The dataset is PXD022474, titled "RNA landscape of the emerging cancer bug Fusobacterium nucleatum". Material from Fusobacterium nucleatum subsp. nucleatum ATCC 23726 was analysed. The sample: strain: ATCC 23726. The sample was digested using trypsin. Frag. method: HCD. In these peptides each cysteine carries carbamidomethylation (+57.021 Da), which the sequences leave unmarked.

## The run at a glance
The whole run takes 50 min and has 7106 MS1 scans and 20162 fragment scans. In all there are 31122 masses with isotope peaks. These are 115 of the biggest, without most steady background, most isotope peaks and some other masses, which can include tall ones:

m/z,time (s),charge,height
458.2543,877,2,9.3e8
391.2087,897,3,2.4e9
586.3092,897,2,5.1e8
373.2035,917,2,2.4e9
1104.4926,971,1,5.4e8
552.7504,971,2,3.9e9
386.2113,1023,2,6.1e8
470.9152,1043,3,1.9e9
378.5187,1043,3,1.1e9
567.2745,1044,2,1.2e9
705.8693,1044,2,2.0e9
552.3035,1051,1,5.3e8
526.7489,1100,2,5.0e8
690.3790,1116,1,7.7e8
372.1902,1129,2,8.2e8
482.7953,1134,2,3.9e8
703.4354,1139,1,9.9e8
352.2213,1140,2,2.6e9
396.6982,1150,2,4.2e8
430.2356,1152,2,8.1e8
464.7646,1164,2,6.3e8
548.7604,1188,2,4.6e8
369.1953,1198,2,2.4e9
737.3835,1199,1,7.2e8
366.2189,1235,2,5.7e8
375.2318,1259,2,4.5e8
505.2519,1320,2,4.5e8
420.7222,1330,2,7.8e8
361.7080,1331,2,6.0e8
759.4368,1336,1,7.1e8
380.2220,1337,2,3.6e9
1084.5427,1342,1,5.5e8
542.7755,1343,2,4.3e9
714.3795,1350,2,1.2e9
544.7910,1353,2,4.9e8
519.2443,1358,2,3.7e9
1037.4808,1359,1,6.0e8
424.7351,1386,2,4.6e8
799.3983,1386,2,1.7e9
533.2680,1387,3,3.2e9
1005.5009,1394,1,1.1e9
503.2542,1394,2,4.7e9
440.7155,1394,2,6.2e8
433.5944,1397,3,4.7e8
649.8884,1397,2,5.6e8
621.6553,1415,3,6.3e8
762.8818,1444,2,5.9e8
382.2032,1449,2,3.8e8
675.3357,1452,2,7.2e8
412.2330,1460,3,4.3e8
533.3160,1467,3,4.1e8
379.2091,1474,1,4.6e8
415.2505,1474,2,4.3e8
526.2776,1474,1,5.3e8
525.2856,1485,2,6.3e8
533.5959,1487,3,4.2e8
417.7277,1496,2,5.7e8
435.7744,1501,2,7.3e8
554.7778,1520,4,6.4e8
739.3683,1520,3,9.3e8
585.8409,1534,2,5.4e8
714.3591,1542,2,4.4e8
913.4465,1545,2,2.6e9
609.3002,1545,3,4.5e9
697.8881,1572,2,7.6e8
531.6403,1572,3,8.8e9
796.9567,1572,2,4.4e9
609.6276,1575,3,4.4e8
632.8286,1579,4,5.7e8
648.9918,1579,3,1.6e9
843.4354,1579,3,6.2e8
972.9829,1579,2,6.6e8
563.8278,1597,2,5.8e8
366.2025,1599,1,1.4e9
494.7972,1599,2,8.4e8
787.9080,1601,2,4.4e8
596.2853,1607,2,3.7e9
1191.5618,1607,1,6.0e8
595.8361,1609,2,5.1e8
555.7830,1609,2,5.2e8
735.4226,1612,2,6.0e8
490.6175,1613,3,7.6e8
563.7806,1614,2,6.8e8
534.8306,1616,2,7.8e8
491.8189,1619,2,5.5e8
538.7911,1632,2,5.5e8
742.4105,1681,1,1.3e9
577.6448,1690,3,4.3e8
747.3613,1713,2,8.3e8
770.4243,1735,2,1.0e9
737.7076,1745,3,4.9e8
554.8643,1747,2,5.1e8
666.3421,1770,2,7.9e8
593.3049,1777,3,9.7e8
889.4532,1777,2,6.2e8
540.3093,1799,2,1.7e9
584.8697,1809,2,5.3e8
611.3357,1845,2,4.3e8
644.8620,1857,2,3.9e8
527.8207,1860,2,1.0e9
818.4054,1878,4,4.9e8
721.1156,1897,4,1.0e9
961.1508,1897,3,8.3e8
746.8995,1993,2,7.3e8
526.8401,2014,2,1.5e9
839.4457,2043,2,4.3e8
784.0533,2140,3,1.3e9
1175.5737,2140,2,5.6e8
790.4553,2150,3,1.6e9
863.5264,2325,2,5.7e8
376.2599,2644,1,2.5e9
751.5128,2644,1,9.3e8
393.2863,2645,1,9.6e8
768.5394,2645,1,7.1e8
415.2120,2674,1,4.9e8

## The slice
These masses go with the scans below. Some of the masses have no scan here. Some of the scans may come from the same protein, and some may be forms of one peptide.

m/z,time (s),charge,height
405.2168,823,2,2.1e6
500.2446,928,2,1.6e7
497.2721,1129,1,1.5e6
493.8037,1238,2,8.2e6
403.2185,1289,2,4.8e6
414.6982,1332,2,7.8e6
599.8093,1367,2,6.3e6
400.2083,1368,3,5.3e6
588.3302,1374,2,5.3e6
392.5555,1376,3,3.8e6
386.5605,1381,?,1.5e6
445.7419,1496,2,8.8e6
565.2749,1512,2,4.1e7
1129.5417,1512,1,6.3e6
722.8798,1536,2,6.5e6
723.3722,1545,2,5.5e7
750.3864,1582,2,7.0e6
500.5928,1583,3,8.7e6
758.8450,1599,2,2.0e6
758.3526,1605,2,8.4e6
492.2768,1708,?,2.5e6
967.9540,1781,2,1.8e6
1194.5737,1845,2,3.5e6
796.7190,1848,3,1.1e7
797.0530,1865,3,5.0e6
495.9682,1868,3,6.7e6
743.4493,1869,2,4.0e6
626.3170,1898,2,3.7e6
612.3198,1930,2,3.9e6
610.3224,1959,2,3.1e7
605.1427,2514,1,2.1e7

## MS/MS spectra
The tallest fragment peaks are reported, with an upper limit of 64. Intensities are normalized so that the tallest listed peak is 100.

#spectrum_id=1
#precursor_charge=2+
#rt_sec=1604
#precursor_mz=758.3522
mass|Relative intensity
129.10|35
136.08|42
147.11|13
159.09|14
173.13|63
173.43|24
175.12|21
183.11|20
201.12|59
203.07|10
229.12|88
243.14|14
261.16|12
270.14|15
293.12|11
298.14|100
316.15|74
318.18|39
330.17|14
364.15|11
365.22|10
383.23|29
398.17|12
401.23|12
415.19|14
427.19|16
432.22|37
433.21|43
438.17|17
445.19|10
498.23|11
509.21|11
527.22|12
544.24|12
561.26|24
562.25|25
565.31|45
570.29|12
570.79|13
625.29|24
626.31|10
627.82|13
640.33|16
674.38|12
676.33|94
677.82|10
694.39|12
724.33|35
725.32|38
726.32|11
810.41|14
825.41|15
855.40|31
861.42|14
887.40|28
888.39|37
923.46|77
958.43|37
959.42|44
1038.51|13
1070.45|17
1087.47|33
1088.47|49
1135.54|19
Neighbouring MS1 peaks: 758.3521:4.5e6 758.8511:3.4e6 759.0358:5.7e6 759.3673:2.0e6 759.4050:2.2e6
Fragment ions:
129.10 → y1-H2O
136.08 → immonium Y
147.11 → y1
201.12 → a2
229.12 → b2
261.16 → y2
298.14 → b3-H2O
316.15 → b3
318.18 → y3
330.17 → internal SIE
364.15 → internal EAY
432.22 → y4
445.19 → internal DSIE
544.24 → y9²⁺
561.26 → y5
724.33 → y6
887.40 → y7
958.43 → y8
1070.45 → y9-NH3
1087.47 → y9
Candidate: LDSIEAYYENGNK (confidence 0.99)

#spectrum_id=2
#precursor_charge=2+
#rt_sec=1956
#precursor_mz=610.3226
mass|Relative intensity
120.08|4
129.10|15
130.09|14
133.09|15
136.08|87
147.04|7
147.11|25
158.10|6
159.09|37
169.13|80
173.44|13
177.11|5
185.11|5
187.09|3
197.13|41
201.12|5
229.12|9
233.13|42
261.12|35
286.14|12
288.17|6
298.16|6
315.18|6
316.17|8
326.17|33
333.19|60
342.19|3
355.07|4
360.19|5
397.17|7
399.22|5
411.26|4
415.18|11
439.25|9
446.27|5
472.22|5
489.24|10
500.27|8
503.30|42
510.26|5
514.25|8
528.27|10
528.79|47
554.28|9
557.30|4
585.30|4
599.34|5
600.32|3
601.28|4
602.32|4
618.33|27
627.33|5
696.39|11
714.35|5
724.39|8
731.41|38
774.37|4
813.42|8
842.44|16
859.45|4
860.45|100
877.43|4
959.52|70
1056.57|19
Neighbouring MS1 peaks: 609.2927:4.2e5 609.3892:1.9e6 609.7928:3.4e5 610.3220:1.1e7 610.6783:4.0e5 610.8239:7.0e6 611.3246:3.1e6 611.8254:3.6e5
Fragment ions:
129.10 → y1-H2O
130.09 → y1-NH3
136.08 → immonium Y
147.11 → y1
159.09 → immonium W
169.13 → internal PV-CO
197.13 → internal PV
201.12 → internal VE-CO
229.12 → internal VE
233.13 → a2
261.12 → b2
286.14 → internal IDG
316.17 → y2-NH3
326.17 → internal PVE
333.19 → y2
360.19 → b3
399.22 → internal IDGL
415.18 → internal EIDG
439.25 → internal PVEI
446.27 → y3
472.22 → internal DGLW
489.24 → b4
503.30 → y4
528.79 → y9²⁺
554.28 → internal PVEID
602.32 → b5
618.33 → y5
731.41 → y6
774.37 → b7
842.44 → y7-H2O
860.45 → y7
959.52 → y8
1056.57 → y9
Candidate: YPVEIDGLWK (confidence 0.99)

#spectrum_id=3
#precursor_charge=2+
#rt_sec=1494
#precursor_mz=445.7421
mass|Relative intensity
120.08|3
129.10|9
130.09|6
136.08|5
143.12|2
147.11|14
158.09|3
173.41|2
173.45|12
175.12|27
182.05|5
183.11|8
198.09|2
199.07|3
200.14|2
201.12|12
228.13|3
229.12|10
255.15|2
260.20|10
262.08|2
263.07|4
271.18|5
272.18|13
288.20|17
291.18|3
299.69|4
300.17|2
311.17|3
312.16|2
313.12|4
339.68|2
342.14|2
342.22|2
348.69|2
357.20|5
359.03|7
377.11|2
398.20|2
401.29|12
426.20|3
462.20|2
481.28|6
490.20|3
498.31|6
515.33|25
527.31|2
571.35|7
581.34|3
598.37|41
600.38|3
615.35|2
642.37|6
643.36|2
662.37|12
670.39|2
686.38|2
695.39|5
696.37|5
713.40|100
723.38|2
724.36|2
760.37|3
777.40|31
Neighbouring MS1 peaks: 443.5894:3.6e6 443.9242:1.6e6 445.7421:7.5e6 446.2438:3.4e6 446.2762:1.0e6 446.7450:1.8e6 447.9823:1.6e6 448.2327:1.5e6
Fragment ions:
158.09 → y1-NH3
175.12 → y1
201.12 → a2
229.12 → b2
271.18 → y2-NH3
288.20 → y2
377.11 → internal DM[Oxidation]N
401.29 → y3
426.20 → b4-CH4SO
462.20 → a4
490.20 → b4
498.31 → y4-NH3
515.33 → y4
598.37 → y5-CH4SO
662.37 → y5
713.40 → y6-CH4SO
760.37 → y6-NH3
777.40 → y6
Candidate: IDM[Oxidation]NLLR (confidence 0.99)

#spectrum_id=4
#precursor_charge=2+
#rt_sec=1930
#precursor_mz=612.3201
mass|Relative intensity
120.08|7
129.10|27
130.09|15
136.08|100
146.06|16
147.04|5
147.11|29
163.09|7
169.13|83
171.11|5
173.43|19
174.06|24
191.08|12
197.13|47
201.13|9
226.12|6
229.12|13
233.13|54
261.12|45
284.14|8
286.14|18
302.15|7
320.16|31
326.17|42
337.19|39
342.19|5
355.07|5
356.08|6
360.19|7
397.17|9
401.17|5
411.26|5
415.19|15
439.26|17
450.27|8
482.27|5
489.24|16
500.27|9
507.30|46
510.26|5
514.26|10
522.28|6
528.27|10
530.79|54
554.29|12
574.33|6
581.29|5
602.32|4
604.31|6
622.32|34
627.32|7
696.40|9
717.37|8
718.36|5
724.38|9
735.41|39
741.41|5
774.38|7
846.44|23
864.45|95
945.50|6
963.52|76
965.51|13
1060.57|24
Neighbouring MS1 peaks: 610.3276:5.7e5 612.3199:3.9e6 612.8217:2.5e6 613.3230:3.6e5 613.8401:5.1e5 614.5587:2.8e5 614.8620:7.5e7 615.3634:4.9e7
Relative to scan 2, this peptide measures about 4.00 Da heavier. Shared peaks include that scan's b2, b3, b4, b5 and y1. Moved by the same mass: that scan's y2 to 337.19, y3 to 450.27, y4 to 507.30, y5 to 622.32, y6 to 735.41.
Fragment ions:
129.10 → y1-H2O
130.09 → y1-NH3
136.08 → immonium Y
147.11 → y1
169.13 → internal PV-CO
171.11 → internal GL
197.13 → internal PV
201.13 → internal VE-CO
229.12 → internal VE
233.13 → a2
261.12 → b2
286.14 → internal IDG
320.16 → y2-NH3
326.17 → internal PVE
337.19 → y2
360.19 → b3
415.19 → internal EIDG
439.26 → internal PVEI
450.27 → y3
482.27 → y8²⁺
489.24 → b4
507.30 → y4
522.28 → y9-NH3²⁺
530.79 → y9²⁺
554.29 → internal PVEID
574.33 → a5
602.32 → b5
604.31 → y5-H2O
622.32 → y5
735.41 → y6
846.44 → y7-H2O
864.45 → y7
945.50 → y8-H2O
963.52 → y8
1060.57 → y9
Candidate: YPVEIDGLW[Trp->Kynurenin]K (confidence 0.90)

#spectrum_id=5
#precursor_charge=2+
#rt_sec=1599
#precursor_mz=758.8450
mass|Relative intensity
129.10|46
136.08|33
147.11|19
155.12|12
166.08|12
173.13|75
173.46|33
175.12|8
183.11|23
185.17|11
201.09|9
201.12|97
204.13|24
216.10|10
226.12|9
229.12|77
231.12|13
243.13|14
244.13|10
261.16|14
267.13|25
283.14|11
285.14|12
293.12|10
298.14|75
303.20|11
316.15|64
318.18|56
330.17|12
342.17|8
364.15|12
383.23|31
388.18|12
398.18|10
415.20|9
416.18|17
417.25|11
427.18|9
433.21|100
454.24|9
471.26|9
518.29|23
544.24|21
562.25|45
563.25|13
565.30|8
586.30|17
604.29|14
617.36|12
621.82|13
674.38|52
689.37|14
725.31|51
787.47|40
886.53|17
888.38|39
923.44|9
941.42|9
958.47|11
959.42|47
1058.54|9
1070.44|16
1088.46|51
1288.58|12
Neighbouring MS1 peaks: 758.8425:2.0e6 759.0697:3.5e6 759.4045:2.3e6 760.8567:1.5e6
Relative to scan 1, the neutral mass is about 0.99 Da heavier. Shared peaks include scan 1's b2, b3, y1, y2 and y3. Moved by the same mass: scan 1's y4 to 433.21, y5 to 562.25, y6 to 725.31, y7 to 888.38, y8 to 959.42.
Fragment ions:
129.10 → y1-H2O
136.08 → immonium Y
147.11 → y1
201.09 → internal EA
201.12 → a2
229.12 → b2
243.13 → internal IE
244.13 → y2-NH3
261.16 → y2
293.12 → internal YE
298.14 → b3-H2O
316.15 → b3
318.18 → y3
330.17 → internal SIE
364.15 → internal EAY
398.18 → internal AYY
416.18 → y4-NH3
433.21 → y4
544.24 → y5-H2O
562.25 → y5
725.31 → y6
888.38 → y7
941.42 → y8-H2O
959.42 → y8
1070.44 → y9-H2O
1088.46 → y9
1288.58 → y11
Candidate: LDSIEAYYEN[Deamidated]GNK (confidence 0.98)

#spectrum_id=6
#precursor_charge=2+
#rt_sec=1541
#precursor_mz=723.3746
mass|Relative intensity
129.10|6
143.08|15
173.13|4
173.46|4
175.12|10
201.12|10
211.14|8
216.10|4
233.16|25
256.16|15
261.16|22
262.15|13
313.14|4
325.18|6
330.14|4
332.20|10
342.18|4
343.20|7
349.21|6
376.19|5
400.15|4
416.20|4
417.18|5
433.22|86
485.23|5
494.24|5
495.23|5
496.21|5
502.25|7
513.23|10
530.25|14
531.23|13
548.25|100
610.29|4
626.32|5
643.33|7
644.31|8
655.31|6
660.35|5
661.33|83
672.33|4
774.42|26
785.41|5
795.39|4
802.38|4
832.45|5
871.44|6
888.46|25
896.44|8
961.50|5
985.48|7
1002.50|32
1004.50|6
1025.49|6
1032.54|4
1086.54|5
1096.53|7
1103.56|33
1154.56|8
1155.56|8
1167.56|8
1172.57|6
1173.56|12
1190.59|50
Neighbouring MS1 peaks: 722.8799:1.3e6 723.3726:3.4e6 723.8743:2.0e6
Fragment ions:
143.08 → b2
175.12 → y1
256.16 → b3
262.15 → y2
325.18 → b4-H2O
330.14 → internal TNN
342.18 → internal NNL
343.20 → b4
376.19 → y3
433.22 → y4
531.23 → y5-NH3
548.25 → y5
643.33 → y12-H2O²⁺
644.31 → y6-NH3
655.31 → b7-NH3
661.33 → y6
672.33 → b7
774.42 → y7
785.41 → b8
871.44 → y8-NH3
888.46 → y8
985.48 → y9-NH3
1002.50 → y9
1086.54 → y10-NH3
1103.56 → y10
1167.56 → b12-NH3
1172.57 → y11-H2O
1173.56 → y11-NH3
1190.59 → y11
Candidate: AAISTNNLLN[Deamidated]GNSR (confidence 0.98)

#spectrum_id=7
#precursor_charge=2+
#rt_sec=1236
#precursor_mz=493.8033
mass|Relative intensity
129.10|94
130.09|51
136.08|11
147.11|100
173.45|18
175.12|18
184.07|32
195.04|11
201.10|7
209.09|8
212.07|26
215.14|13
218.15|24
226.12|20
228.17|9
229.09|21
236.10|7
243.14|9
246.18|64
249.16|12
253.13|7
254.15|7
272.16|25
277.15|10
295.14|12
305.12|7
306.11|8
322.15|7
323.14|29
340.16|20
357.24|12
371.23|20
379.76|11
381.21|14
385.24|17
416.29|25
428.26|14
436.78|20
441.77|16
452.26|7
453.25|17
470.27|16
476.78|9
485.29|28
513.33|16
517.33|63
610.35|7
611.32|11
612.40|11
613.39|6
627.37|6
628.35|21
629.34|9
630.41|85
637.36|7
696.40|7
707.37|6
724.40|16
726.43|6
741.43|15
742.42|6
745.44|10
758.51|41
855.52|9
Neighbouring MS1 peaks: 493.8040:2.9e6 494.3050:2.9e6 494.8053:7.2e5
Fragment ions:
129.10 → y1-H2O
130.09 → y1-NH3
147.11 → y1
201.10 → a2
212.07 → b2-NH3
215.14 → internal LT
228.17 → y2-H2O
229.09 → b2
246.18 → y2
254.15 → internal LTG-H2O
272.16 → internal LTG
277.15 → b5-H2O²⁺
340.16 → b3-NH3
379.76 → y7²⁺
385.24 → internal LTGI
416.29 → y4
428.26 → y8-NH3²⁺
436.78 → y8²⁺
452.26 → b4-H2O
453.25 → b4-NH3
470.27 → b4
485.29 → prec-NH3²⁺
517.33 → y5
611.32 → b6-NH3
612.40 → y6-H2O
613.39 → y6-NH3
628.35 → b6
630.41 → y6
724.40 → b7-NH3
741.43 → b7
758.51 → y7
855.52 → y8-NH3
Candidate: NNKLTGIVK (confidence 0.99)

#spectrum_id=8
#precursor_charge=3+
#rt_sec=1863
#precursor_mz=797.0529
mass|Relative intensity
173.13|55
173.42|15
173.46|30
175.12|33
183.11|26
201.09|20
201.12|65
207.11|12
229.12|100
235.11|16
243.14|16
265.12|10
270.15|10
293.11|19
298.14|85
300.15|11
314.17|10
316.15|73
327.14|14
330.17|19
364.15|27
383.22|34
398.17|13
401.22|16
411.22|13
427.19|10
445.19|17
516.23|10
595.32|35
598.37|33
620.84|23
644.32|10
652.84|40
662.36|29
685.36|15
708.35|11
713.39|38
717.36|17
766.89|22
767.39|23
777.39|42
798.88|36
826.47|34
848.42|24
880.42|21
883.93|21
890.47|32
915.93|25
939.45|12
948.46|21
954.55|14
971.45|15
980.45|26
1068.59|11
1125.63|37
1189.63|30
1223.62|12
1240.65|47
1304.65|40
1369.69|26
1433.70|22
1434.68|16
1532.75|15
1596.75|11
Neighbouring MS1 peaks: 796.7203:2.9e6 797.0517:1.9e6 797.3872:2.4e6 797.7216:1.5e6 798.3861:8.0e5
Fragment ions:
175.12 → y1
201.09 → internal EA
201.12 → a2
207.11 → internal AY-CO
229.12 → b2
235.11 → internal AY
298.14 → b3-H2O
314.17 → internal IEA
316.15 → b3
330.17 → internal SIE
364.15 → internal EAY
398.17 → internal AYY
411.22 → b4-H2O
595.32 → y10²⁺
598.37 → y5-CH4SO
620.84 → y11-CH4SO²⁺
644.32 → y11-NH3²⁺
652.84 → y11²⁺
662.36 → y5
708.35 → y12-H2O²⁺
713.39 → y6-CH4SO
717.36 → y12²⁺
766.89 → y13-CH4SO²⁺
767.39 → y13-CH4SO²⁺ M+1
777.39 → y6
798.88 → y13²⁺
826.47 → y7-CH4SO
848.42 → y14-CH4SO²⁺
880.42 → y14²⁺
883.93 → y15-CH4SO²⁺
890.47 → y7
915.93 → y15²⁺
948.46 → y16-CH4SO²⁺
971.45 → y16-H2O²⁺
980.45 → y16²⁺
1125.63 → y10-CH4SO
1189.63 → y10
1240.65 → y11-CH4SO
1304.65 → y11
1369.69 → y12-CH4SO
1433.70 → y12
1532.75 → y13-CH4SO
1596.75 → y13
Candidate: LDSIEAYYEN[Deamidated]GNKIDM[Oxidation]NLLR isolated at M+1 (confidence 0.85); something unlisted (confidence 0.15)

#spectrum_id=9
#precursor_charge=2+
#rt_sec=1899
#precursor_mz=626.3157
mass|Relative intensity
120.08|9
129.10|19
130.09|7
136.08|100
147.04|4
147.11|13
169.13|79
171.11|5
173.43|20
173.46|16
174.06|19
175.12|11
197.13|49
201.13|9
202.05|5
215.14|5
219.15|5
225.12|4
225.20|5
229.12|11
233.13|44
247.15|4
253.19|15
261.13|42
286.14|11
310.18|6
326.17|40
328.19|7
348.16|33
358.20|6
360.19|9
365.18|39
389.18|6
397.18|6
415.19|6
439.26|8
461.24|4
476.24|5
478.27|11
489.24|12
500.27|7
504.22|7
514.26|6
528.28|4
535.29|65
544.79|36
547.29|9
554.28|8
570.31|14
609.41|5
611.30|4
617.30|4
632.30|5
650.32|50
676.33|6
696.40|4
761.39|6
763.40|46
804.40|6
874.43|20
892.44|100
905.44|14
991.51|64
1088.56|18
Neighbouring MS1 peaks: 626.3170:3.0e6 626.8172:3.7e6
Relative to scan 2, the neutral mass is about 31.99 Da heavier. The peaks in common include scan 2's b2, b3, b4 and y1. Shifted by that mass: scan 2's y2 to 365.18, y3 to 478.27, y4 to 535.29, y5 to 650.32, y6 to 763.40.
Fragment ions:
129.10 → y1-H2O
130.09 → y1-NH3
136.08 → immonium Y
147.11 → y1
169.13 → internal PV-CO
171.11 → internal GL
197.13 → internal PV
201.13 → internal VE-CO
229.12 → internal VE
233.13 → a2
261.13 → b2
286.14 → internal IDG
326.17 → internal PVE
348.16 → y2-NH3
360.19 → b3
365.18 → y2
389.18 → internal GLW[Dioxidation]
439.26 → internal PVEI
461.24 → y3-NH3
478.27 → y3
489.24 → b4
535.29 → y4
544.79 → y9²⁺
554.28 → internal PVEID
632.30 → y5-H2O
650.32 → y5
763.40 → y6
874.43 → y7-H2O
892.44 → y7
991.51 → y8
1088.56 → y9
Candidate: YPVEIDGLW[Dioxidation]K (confidence 0.90)

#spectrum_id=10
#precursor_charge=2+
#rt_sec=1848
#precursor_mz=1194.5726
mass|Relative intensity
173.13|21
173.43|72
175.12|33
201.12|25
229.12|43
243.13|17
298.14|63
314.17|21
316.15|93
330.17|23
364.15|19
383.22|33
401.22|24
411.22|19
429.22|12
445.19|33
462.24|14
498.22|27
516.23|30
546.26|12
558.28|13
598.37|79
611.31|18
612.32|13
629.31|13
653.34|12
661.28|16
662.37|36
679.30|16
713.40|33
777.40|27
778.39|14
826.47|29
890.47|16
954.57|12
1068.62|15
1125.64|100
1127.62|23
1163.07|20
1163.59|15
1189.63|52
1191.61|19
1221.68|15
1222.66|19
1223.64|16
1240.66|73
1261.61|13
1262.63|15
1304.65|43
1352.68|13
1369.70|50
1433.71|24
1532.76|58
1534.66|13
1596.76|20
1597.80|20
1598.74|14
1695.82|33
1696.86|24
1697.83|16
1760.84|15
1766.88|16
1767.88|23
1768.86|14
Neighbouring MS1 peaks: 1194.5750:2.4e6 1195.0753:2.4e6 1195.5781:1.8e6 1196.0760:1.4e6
Against scan 5, this peptide measures about 871.46 Da heavier. The peaks in common include that scan's b2 and b3. Moved by the same mass: scan 5's y3 to 1189.63 (y10 here), y4 to 1304.65 (y11 here), y5 to 1433.71 (y12 here), y6 to 1596.76 (y13 here).
Fragment ions:
175.12 → y1
201.12 → a2
229.12 → b2
298.14 → b3-H2O
314.17 → internal IEA
316.15 → b3
330.17 → internal SIE
364.15 → internal EAY
411.22 → b4-H2O
445.19 → internal DSIE
558.28 → b5
598.37 → y5-CH4SO
611.31 → b6-H2O
629.31 → b6
662.37 → y5
713.40 → y6-CH4SO
777.40 → y6
890.47 → y7
954.57 → y8-CH4SO
1068.62 → y9-CH4SO
1125.64 → y10-CH4SO
1189.63 → y10
1240.66 → y11-CH4SO
1304.65 → y11
1369.70 → y12-CH4SO
1433.71 → y12
1532.76 → y13-CH4SO
1596.76 → y13
1766.88 → y15-CH4SO
1767.88 → y15-CH4SO M+1
Candidate: LDSIEAYYEN[Deamidated]GNKIDM[Oxidation]NLLR (confidence 0.99)

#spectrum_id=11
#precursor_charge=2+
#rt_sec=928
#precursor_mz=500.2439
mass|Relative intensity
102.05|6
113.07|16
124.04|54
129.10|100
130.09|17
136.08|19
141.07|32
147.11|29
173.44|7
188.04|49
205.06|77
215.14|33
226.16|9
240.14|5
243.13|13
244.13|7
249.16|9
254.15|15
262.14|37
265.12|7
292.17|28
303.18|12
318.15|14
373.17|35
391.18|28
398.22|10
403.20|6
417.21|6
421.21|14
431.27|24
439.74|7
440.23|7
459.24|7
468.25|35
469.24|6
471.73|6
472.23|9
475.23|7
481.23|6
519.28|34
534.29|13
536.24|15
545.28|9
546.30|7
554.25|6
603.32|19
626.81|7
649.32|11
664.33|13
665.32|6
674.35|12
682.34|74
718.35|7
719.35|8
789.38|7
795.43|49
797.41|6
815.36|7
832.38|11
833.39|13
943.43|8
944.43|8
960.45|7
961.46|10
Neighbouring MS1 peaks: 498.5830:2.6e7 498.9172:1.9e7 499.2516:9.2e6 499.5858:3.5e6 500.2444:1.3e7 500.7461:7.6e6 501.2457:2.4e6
Fragment ions:
102.05 → immonium E
129.10 → y1-H2O
130.09 → y1-NH3
136.08 → immonium Y
141.07 → b2-CH4SO
147.11 → y1
205.06 → b2
244.13 → y2-H2O
254.15 → b3-CH4SO
262.14 → y2
318.15 → b3
373.17 → y3-H2O
391.18 → y3
398.22 → y6²⁺
417.21 → b4-CH4SO
439.74 → y7-CH4SO²⁺
468.25 → prec-CH4SO²⁺
471.73 → y7²⁺
519.28 → y4
534.29 → internal IYKE
664.33 → y5-H2O
682.34 → y5
789.38 → b7-CH4SO
795.43 → y6
Candidate: GM[Oxidation]IYKEDK (confidence 0.99)

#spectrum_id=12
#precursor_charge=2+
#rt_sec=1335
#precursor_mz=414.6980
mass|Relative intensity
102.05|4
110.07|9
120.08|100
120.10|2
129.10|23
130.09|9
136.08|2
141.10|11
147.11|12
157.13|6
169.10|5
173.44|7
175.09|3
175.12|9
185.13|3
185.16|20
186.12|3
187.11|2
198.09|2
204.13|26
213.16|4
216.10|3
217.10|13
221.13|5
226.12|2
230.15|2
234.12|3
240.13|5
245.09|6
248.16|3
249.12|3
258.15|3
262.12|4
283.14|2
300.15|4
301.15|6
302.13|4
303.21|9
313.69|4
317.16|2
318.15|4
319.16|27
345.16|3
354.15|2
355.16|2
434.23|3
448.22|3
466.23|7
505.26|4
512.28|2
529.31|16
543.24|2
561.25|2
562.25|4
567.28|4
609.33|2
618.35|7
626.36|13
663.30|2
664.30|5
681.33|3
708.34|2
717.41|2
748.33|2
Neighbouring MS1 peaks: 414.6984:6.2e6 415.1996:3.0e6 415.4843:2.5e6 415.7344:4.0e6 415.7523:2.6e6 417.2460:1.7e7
Fragment ions:
120.08 → immonium F
129.10 → y1-H2O
130.09 → y1-NH3
147.11 → y1
186.12 → y2-H2O
187.11 → y2-NH3
198.09 → internal NT-H2O
204.13 → y2
216.10 → internal NT
221.13 → internal TF-CO
234.12 → a2
245.09 → b2-NH3
249.12 → internal TF
262.12 → b2
301.15 → y3-H2O
302.13 → y3-NH3
319.16 → y3
345.16 → b3-H2O
448.22 → y4-H2O
466.23 → y4
567.28 → y5
663.30 → y6-H2O
664.30 → y6-NH3
681.33 → y6
Candidate: FNTFN[Deamidated]GK (confidence 0.99)

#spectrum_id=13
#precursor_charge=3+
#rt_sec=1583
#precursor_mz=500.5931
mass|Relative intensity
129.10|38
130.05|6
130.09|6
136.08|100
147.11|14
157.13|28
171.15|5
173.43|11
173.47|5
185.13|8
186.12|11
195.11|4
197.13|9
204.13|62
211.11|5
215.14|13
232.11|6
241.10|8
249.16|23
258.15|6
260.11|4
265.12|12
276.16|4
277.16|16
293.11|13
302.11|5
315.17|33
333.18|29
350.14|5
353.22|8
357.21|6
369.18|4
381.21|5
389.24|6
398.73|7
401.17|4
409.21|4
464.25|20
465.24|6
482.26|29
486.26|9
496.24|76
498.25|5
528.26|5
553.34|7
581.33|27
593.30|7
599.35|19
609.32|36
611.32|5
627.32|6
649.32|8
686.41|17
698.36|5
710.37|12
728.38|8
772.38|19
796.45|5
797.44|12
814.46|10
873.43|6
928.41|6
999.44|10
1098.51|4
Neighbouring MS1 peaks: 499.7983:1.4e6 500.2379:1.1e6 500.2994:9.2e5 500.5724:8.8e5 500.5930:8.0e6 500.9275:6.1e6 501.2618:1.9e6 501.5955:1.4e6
Fragment ions:
129.10 → y1-H2O
130.09 → y1-NH3
136.08 → immonium Y
147.11 → y1
186.12 → y2-H2O
204.13 → y2
215.14 → a2
258.15 → internal KE
265.12 → internal EY-CO
293.11 → internal EY
315.17 → y3-H2O
333.18 → y3
353.22 → b3-H2O
357.21 → internal KEV
482.26 → b4-H2O
486.26 → internal KEVE
496.24 → y4
581.33 → b5-H2O
599.35 → b5
609.32 → y5
710.37 → b6-H2O
728.38 → b6
772.38 → y6
873.43 → b7-H2O
Candidate: EIKEVEYLYEGK (confidence 0.99)

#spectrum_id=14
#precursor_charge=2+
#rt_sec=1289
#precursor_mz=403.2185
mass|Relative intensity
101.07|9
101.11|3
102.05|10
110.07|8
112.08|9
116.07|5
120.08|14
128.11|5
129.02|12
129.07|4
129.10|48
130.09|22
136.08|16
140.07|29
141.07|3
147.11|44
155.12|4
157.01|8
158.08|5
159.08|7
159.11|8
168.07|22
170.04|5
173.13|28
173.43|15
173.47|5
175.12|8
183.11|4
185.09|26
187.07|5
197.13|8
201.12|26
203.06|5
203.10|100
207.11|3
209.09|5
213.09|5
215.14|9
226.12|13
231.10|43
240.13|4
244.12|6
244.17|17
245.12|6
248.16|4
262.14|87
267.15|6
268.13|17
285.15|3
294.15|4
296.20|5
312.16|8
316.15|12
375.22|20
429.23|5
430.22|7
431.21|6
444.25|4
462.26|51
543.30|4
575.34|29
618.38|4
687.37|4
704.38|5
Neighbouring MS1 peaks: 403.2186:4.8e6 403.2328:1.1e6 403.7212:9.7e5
Fragment ions:
101.11 → immonium K
102.05 → immonium E
129.10 → y1-H2O
130.09 → y1-NH3
147.11 → y1
173.13 → internal IS-CO
183.11 → internal IS-H2O
201.12 → internal IS
203.10 → a2
213.09 → b2-H2O
231.10 → b2
245.12 → y2-NH3
262.14 → y2
316.15 → internal SID
375.22 → y3
429.23 → internal ISID
431.21 → b4
462.26 → y4
575.34 → y5
704.38 → y6
Candidate: TEISIDK (confidence 0.99)

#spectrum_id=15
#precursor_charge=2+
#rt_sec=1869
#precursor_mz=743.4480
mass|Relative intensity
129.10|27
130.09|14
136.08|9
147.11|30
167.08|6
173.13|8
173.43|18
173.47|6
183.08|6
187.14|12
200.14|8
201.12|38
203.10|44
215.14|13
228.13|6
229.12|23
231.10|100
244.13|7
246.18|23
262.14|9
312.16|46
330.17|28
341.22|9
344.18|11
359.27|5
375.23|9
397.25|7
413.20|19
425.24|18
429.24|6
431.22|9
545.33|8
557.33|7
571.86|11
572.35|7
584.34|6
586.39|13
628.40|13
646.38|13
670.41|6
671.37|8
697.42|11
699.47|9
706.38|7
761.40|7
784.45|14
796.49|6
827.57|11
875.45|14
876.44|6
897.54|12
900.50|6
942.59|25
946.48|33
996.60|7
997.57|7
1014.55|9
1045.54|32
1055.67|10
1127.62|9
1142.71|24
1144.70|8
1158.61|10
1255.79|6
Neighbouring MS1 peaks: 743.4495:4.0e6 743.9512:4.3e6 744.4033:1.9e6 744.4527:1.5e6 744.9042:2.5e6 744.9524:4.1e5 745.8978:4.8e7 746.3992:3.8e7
Against scan 14, this peptide measures about 680.46 Da heavier. The peaks in common include that scan's b2, b4 and y1. Moved by the same mass: scan 14's y2 to 942.59 (y8 here), y3 to 1055.67 (y9 here), y4 to 1142.71 (y10 here), y5 to 1255.79 (y11 here).
Fragment ions:
129.10 → y1-H2O
130.09 → y1-NH3
147.11 → y1
173.13 → internal IS-CO
200.14 → internal IN-CO
201.12 → internal IS
203.10 → a2
228.13 → internal IN
229.12 → internal ID
231.10 → b2
244.13 → internal DK
246.18 → y2
312.16 → internal EIS-H2O
330.17 → internal EIS
341.22 → internal INL
344.18 → b3
359.27 → y3
413.20 → b4-H2O
431.22 → b4
571.86 → y10²⁺
586.39 → y5
628.40 → y11²⁺
670.41 → b12²⁺
699.47 → y6
827.57 → y7
900.50 → b8
942.59 → y8
1014.55 → b9
1055.67 → y9
1127.62 → b10
1142.71 → y10
1255.79 → y11
Candidate: TEISIDKINLLVK (confidence 0.99)

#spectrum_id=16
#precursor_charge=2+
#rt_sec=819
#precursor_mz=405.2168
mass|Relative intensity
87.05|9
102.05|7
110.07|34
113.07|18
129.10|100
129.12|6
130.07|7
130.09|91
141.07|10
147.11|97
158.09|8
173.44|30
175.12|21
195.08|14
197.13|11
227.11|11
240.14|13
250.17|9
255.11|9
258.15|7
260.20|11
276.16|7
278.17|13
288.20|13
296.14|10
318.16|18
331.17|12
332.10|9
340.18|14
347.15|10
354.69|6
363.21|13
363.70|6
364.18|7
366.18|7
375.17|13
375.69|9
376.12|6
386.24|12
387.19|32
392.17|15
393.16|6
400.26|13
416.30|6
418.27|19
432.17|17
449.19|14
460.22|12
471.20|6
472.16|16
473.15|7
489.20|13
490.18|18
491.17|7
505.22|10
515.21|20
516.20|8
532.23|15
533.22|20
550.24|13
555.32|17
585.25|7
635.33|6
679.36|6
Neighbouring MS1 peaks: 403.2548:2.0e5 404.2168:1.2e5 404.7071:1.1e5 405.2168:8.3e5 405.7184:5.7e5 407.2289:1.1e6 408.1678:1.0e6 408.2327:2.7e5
Fragment ions:
87.05 → immonium N
110.07 → immonium H
113.07 → a1
129.10 → y1-H2O
130.09 → y1-NH3
141.07 → b1
147.11 → y1
227.11 → a2
255.11 → b2
260.20 → y2
278.17 → y5²⁺
392.17 → b3
418.27 → y4
449.19 → b4
532.23 → b5-H2O
550.24 → b5
555.32 → y5
Candidate: [Delta:H(2)C(2)]-NNHGTIK (confidence 0.90)

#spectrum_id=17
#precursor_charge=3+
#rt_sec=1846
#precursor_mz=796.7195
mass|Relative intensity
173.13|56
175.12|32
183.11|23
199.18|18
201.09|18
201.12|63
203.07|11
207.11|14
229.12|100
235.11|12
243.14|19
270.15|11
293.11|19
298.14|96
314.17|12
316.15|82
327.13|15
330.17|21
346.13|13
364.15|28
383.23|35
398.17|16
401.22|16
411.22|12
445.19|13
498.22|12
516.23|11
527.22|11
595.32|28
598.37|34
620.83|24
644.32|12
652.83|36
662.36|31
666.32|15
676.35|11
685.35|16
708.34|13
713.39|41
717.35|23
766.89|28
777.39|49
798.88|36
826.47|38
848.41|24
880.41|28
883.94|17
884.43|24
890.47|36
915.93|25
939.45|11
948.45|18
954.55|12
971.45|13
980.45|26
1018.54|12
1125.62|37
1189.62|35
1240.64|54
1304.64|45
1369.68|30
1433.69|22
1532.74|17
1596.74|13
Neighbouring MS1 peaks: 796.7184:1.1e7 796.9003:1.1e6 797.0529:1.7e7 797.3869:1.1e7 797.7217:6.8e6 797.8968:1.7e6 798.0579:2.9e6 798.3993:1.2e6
Same neutral mass as scan 10, in a different charge state and at about the same time. The peaks in common include that scan's y1, y5, y6, y7, y10, y11, y12 and y13.
Fragment ions:
175.12 → y1
201.09 → internal EA
201.12 → a2
207.11 → internal AY-CO
229.12 → b2
235.11 → internal AY
293.11 → internal YE
298.14 → b3-H2O
314.17 → internal IEA
316.15 → b3
398.17 → internal AYY
411.22 → b4-H2O
595.32 → y10²⁺
598.37 → y5-CH4SO
620.83 → y11-CH4SO²⁺
644.32 → y11-NH3²⁺
652.83 → y11²⁺
662.36 → y5
685.35 → y12-CH4SO²⁺
708.34 → y12-H2O²⁺
713.39 → y6-CH4SO
717.35 → y12²⁺
766.89 → y13-CH4SO²⁺
777.39 → y6
798.88 → y13²⁺
826.47 → y7-CH4SO
848.41 → y14-CH4SO²⁺
880.41 → y14²⁺
883.94 → y15-CH4SO²⁺
884.43 → y15-CH4SO²⁺ M+1
890.47 → y7
915.93 → y15²⁺
948.45 → y16-CH4SO²⁺
971.45 → y16-H2O²⁺
980.45 → y16²⁺
1189.62 → y10
1304.64 → y11
1433.69 → y12
1596.74 → y13
Candidate: LDSIEAYYEN[Deamidated]GNKIDM[Oxidation]NLLR (confidence 0.99)

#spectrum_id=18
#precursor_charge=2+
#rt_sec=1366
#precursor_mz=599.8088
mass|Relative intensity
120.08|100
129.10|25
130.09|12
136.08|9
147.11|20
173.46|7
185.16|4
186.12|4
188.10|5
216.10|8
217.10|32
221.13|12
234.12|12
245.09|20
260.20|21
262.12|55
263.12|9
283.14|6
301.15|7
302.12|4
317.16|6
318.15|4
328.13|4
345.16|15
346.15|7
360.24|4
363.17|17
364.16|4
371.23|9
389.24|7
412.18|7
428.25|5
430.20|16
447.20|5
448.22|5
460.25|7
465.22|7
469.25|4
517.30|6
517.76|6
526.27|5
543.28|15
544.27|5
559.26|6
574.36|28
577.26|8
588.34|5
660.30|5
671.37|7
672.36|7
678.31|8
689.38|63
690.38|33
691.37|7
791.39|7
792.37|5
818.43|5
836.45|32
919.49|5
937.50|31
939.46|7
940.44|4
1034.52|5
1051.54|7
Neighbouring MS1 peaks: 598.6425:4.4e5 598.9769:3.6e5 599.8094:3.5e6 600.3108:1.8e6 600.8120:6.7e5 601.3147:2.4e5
Compared with scan 12, the neutral mass is about 370.22 Da heavier. Recurring here: scan 12's b2 and y1. Shifted by that mass: that scan's y2 to 574.36 (y5 here), y3 to 689.38 (y6 here), y4 to 836.45 (y7 here), y5 to 937.50 (y8 here), y6 to 1051.54 (y9 here).
Fragment ions:
120.08 → immonium F
129.10 → y1-H2O
130.09 → y1-NH3
147.11 → y1
186.12 → internal GK
188.10 → internal NT-CO
216.10 → internal NT
234.12 → a2
245.09 → b2-NH3
260.20 → y2
262.12 → b2
345.16 → b3-H2O
363.17 → b3
371.23 → y3-H2O
389.24 → y3
428.25 → internal GKEI
430.20 → internal N[Deamidated]GKE
448.22 → internal FN[Deamidated]GK
460.25 → y8-H2O²⁺
469.25 → y8²⁺
517.76 → y9-NH3²⁺
574.36 → y5
671.37 → y6-H2O
672.36 → y6-NH3
689.38 → y6
792.37 → b7-H2O
836.45 → y7
919.49 → y8-H2O
937.50 → y8
1034.52 → y9-NH3
1051.54 → y9
Candidate: FNTFN[Deamidated]GKEIK (confidence 0.99)

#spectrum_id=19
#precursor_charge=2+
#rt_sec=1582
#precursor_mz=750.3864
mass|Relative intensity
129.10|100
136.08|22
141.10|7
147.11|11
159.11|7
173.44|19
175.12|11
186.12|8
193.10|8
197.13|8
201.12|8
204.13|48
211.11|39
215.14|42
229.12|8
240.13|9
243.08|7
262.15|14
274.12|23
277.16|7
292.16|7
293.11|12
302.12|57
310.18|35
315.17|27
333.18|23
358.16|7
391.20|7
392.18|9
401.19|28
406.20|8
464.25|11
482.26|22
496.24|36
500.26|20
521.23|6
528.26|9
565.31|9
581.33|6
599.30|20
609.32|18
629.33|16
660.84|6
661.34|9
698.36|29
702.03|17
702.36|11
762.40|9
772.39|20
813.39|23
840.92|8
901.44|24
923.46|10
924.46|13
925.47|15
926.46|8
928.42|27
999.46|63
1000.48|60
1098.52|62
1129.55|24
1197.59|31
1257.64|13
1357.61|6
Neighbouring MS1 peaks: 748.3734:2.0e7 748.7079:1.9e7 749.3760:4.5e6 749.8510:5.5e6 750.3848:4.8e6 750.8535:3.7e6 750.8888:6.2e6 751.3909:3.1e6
The same neutral mass as scan 13, in a different charge state and at about the same time. The peaks in common include scan 13's y1, y2, y3, y4, y5 and y6.
Fragment ions:
129.10 → y1-H2O
136.08 → immonium Y
147.11 → y1
186.12 → y2-H2O
204.13 → y2
215.14 → a2
315.17 → y3-H2O
333.18 → y3
358.16 → internal EVE
392.18 → internal VEY
406.20 → internal EYL
482.26 → b4-H2O
496.24 → y4
500.26 → b4
521.23 → internal EVEY
581.33 → b5-H2O
609.32 → y5
629.33 → y10²⁺
772.39 → y6
901.44 → y7
1000.48 → y8
1129.55 → y9
1257.64 → y10
Candidate: EIKEVEYLYEGK (confidence 0.99)

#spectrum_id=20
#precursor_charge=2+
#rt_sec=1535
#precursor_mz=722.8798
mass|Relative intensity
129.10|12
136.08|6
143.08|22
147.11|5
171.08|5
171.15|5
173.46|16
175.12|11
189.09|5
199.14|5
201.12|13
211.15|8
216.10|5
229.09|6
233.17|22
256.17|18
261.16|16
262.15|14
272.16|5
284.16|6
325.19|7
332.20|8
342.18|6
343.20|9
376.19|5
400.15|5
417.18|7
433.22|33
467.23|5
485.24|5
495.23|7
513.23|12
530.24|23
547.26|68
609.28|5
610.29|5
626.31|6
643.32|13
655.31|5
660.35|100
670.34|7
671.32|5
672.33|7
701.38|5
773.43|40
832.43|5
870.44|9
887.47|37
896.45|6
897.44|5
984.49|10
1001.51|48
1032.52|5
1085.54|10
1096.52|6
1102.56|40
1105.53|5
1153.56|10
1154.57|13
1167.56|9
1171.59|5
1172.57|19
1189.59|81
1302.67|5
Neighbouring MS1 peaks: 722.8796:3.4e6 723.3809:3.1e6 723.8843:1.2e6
Against scan 6, this peptide measures about 0.99 Da lighter. Recurring here: that scan's b2, b3, b4, b7, y1, y2, y3 and y4. Shifted by that mass: scan 6's y5 to 547.26, y6 to 660.35, y7 to 773.43, y8 to 887.47, y9 to 1001.51.
Fragment ions:
143.08 → b2
171.08 → internal ST-H2O
175.12 → y1
189.09 → internal ST
201.12 → internal IS
216.10 → internal TN
229.09 → internal NN
256.17 → b3
262.15 → y2
272.16 → internal AIS
325.19 → b4-H2O
342.18 → internal NNL
343.20 → b4
376.19 → y3
433.22 → y4
547.26 → y5
643.32 → y6-NH3
655.31 → b7-NH3
660.35 → y6
672.33 → b7
773.43 → y7
870.44 → y8-NH3
887.47 → y8
984.49 → y9-NH3
1001.51 → y9
1085.54 → y10-NH3
1102.56 → y10
1171.59 → y11-H2O
1172.57 → y11-NH3
1189.59 → y11
1302.67 → y12
Candidate: AAISTNNLLNGNSR (confidence 0.99)

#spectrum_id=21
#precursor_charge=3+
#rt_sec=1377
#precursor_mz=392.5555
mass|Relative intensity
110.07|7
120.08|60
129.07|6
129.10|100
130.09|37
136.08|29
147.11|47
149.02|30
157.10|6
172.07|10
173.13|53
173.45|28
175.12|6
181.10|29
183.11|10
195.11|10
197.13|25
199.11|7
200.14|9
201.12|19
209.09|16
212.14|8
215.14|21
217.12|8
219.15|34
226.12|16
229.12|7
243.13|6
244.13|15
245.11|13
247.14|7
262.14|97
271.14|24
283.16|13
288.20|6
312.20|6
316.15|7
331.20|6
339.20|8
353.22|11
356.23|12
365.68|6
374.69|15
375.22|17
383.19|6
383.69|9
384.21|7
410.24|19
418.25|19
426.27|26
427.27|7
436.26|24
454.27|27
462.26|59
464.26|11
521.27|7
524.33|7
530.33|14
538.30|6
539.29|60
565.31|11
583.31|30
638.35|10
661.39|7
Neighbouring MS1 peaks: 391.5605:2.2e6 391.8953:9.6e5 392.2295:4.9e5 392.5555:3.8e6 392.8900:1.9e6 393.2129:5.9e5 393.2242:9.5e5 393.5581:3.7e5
Relative to scan 14, this peptide measures about 370.22 Da heavier. Shared peaks include scan 14's y1, y2, y3 and y4.
Fragment ions:
129.10 → y1-H2O
130.09 → y1-NH3
147.11 → y1
215.14 → a2
243.13 → b2
244.13 → y2-H2O
245.11 → y2-NH3
262.14 → y2
316.15 → internal SID
353.22 → b3-H2O
375.22 → y3
454.27 → b4-H2O
462.26 → y4
583.31 → b5-H2O
Candidate: ELKTEISIDK (confidence 0.99)

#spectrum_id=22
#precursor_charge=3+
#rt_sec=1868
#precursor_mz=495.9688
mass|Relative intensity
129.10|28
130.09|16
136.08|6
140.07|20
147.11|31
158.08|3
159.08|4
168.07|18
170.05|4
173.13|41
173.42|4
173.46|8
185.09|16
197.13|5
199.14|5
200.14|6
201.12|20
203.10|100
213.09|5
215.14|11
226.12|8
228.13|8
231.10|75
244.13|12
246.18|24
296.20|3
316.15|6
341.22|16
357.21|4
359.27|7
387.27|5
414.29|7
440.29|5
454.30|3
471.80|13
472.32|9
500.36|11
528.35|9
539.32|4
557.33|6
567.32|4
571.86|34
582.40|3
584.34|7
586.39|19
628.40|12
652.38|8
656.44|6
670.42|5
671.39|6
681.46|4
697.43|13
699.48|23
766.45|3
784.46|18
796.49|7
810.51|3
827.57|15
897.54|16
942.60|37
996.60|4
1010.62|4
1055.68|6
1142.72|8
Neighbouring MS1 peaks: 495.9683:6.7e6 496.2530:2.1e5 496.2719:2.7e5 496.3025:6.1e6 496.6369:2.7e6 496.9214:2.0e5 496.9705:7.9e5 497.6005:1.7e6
Same neutral mass as scan 15, at another charge and at about the same time. Shared peaks include scan 15's y5, y6, y7, y8, y9, y10, y10²⁺ and y11²⁺.
Fragment ions:
129.10 → y1-H2O
130.09 → y1-NH3
147.11 → y1
173.13 → internal IS-CO
200.14 → internal IN-CO
201.12 → internal IS
203.10 → a2
213.09 → b2-H2O
228.13 → internal IN
231.10 → b2
244.13 → internal DK
246.18 → y2
316.15 → internal SID
341.22 → internal INL
359.27 → y3
414.29 → y7²⁺
440.29 → internal NLLV
471.80 → y8²⁺
528.35 → y9²⁺
571.86 → y10²⁺
586.39 → y5
628.40 → y11²⁺
699.48 → y6
827.57 → y7
942.60 → y8
1055.68 → y9
1142.72 → y10
Candidate: TEISIDKINLLVK (confidence 0.99)

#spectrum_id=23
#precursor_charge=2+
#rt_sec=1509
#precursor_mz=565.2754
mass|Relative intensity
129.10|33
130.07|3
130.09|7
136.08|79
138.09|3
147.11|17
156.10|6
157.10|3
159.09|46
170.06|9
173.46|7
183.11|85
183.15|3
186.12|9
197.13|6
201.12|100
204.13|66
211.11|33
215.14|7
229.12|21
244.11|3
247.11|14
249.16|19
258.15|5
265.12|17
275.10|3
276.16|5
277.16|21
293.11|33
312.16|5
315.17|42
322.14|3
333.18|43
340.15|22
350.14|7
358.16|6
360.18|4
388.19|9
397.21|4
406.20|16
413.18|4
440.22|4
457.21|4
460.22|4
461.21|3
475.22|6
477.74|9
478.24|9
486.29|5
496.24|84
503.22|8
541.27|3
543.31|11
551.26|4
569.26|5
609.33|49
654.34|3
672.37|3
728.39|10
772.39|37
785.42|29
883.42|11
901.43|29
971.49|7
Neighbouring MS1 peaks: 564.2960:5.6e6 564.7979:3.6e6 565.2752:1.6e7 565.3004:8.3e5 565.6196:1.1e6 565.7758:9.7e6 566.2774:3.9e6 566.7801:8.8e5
Compared with scan 13, the neutral mass is about 370.22 Da lighter. Recurring here: that scan's y1, y2, y3, y4, y5 and y6. Shifted by that mass: that scan's b5 to 229.12 (b2 here), b6 to 358.16 (b3 here).
Fragment ions:
129.10 → y1-H2O
130.09 → y1-NH3
136.08 → immonium Y
147.11 → y1
186.12 → y2-H2O
201.12 → a2
204.13 → y2
211.11 → b2-H2O
229.12 → b2
249.16 → internal YL-CO
265.12 → internal EY-CO
275.10 → internal EY-H2O
277.16 → internal YL
293.11 → internal EY
315.17 → y3-H2O
333.18 → y3
340.15 → b3-H2O
350.14 → internal YEG
358.16 → b3
388.19 → internal EYL-H2O
406.20 → internal EYL
440.22 → internal YLY
496.24 → y4
503.22 → b4-H2O
569.26 → internal EYLY
609.33 → y5
772.39 → y6
883.42 → y7-H2O
901.43 → y7
Candidate: EVEYLYEGK (confidence 0.99)

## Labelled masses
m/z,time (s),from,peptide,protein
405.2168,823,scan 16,[Delta:H(2)C(2)]-NNHGTIK,MORN repeat protein (D5RAH8)
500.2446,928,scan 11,GM[Oxidation]IYKEDK,MORN repeat protein (D5RAH8)
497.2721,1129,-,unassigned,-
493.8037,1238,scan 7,NNKLTGIVK,MORN repeat protein (D5RAH8)
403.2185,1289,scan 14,TEISIDK,MORN repeat protein (D5RAH8)
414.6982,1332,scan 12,FNTFN[Deamidated]GK,MORN repeat protein (D5RAH8)
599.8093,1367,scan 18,FNTFN[Deamidated]GKEIK,MORN repeat protein (D5RAH8)
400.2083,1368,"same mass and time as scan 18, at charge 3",FNTFN[Deamidated]GKEIK,MORN repeat protein (D5RAH8)
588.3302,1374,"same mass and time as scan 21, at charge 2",ELKTEISIDK,MORN repeat protein (D5RAH8)
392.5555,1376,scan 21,ELKTEISIDK,MORN repeat protein (D5RAH8)
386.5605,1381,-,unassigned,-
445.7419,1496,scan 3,IDM[Oxidation]NLLR,MORN repeat protein (D5RAH8)
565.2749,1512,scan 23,EVEYLYEGK,MORN repeat protein (D5RAH8)
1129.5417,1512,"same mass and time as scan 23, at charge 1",EVEYLYEGK,MORN repeat protein (D5RAH8)
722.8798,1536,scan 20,AAISTNNLLNGNSR,MORN repeat protein (D5RAH8)
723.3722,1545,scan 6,AAISTNNLLN[Deamidated]GNSR,MORN repeat protein (D5RAH8)
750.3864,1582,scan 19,EIKEVEYLYEGK,MORN repeat protein (D5RAH8)
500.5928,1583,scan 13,EIKEVEYLYEGK,MORN repeat protein (D5RAH8)
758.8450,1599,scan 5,LDSIEAYYEN[Deamidated]GNK,MORN repeat protein (D5RAH8)
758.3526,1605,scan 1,LDSIEAYYENGNK,MORN repeat protein (D5RAH8)
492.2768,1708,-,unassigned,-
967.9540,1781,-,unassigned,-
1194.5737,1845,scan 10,LDSIEAYYEN[Deamidated]GNKIDM[Oxidation]NLLR,MORN repeat protein (D5RAH8)
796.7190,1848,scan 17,LDSIEAYYEN[Deamidated]GNKIDM[Oxidation]NLLR,MORN repeat protein (D5RAH8)
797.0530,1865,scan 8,LDSIEAYYEN[Deamidated]GNKIDM[Oxidation]NLLR isolated at M+1,MORN repeat protein (D5RAH8)
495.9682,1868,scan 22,TEISIDKINLLVK,MORN repeat protein (D5RAH8)
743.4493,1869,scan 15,TEISIDKINLLVK,MORN repeat protein (D5RAH8)
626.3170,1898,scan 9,YPVEIDGLW[Dioxidation]K,MORN repeat protein (D5RAH8)
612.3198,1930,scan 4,YPVEIDGLW[Trp->Kynurenin]K,MORN repeat protein (D5RAH8)
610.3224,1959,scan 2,YPVEIDGLWK,MORN repeat protein (D5RAH8)
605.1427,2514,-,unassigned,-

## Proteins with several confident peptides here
- Scans 1, 2, 3, 4, 5, 6, 7, 8, 9, 10, 11, 12, 13, 14, 15, 16, 17, 18, 19, 20, 21, 22 and 23: 15 peptides of MORN repeat protein (HMPREF0397_0213, D5RAH8). These scans cover residues 75-116 and 128-188 of its 368 residues.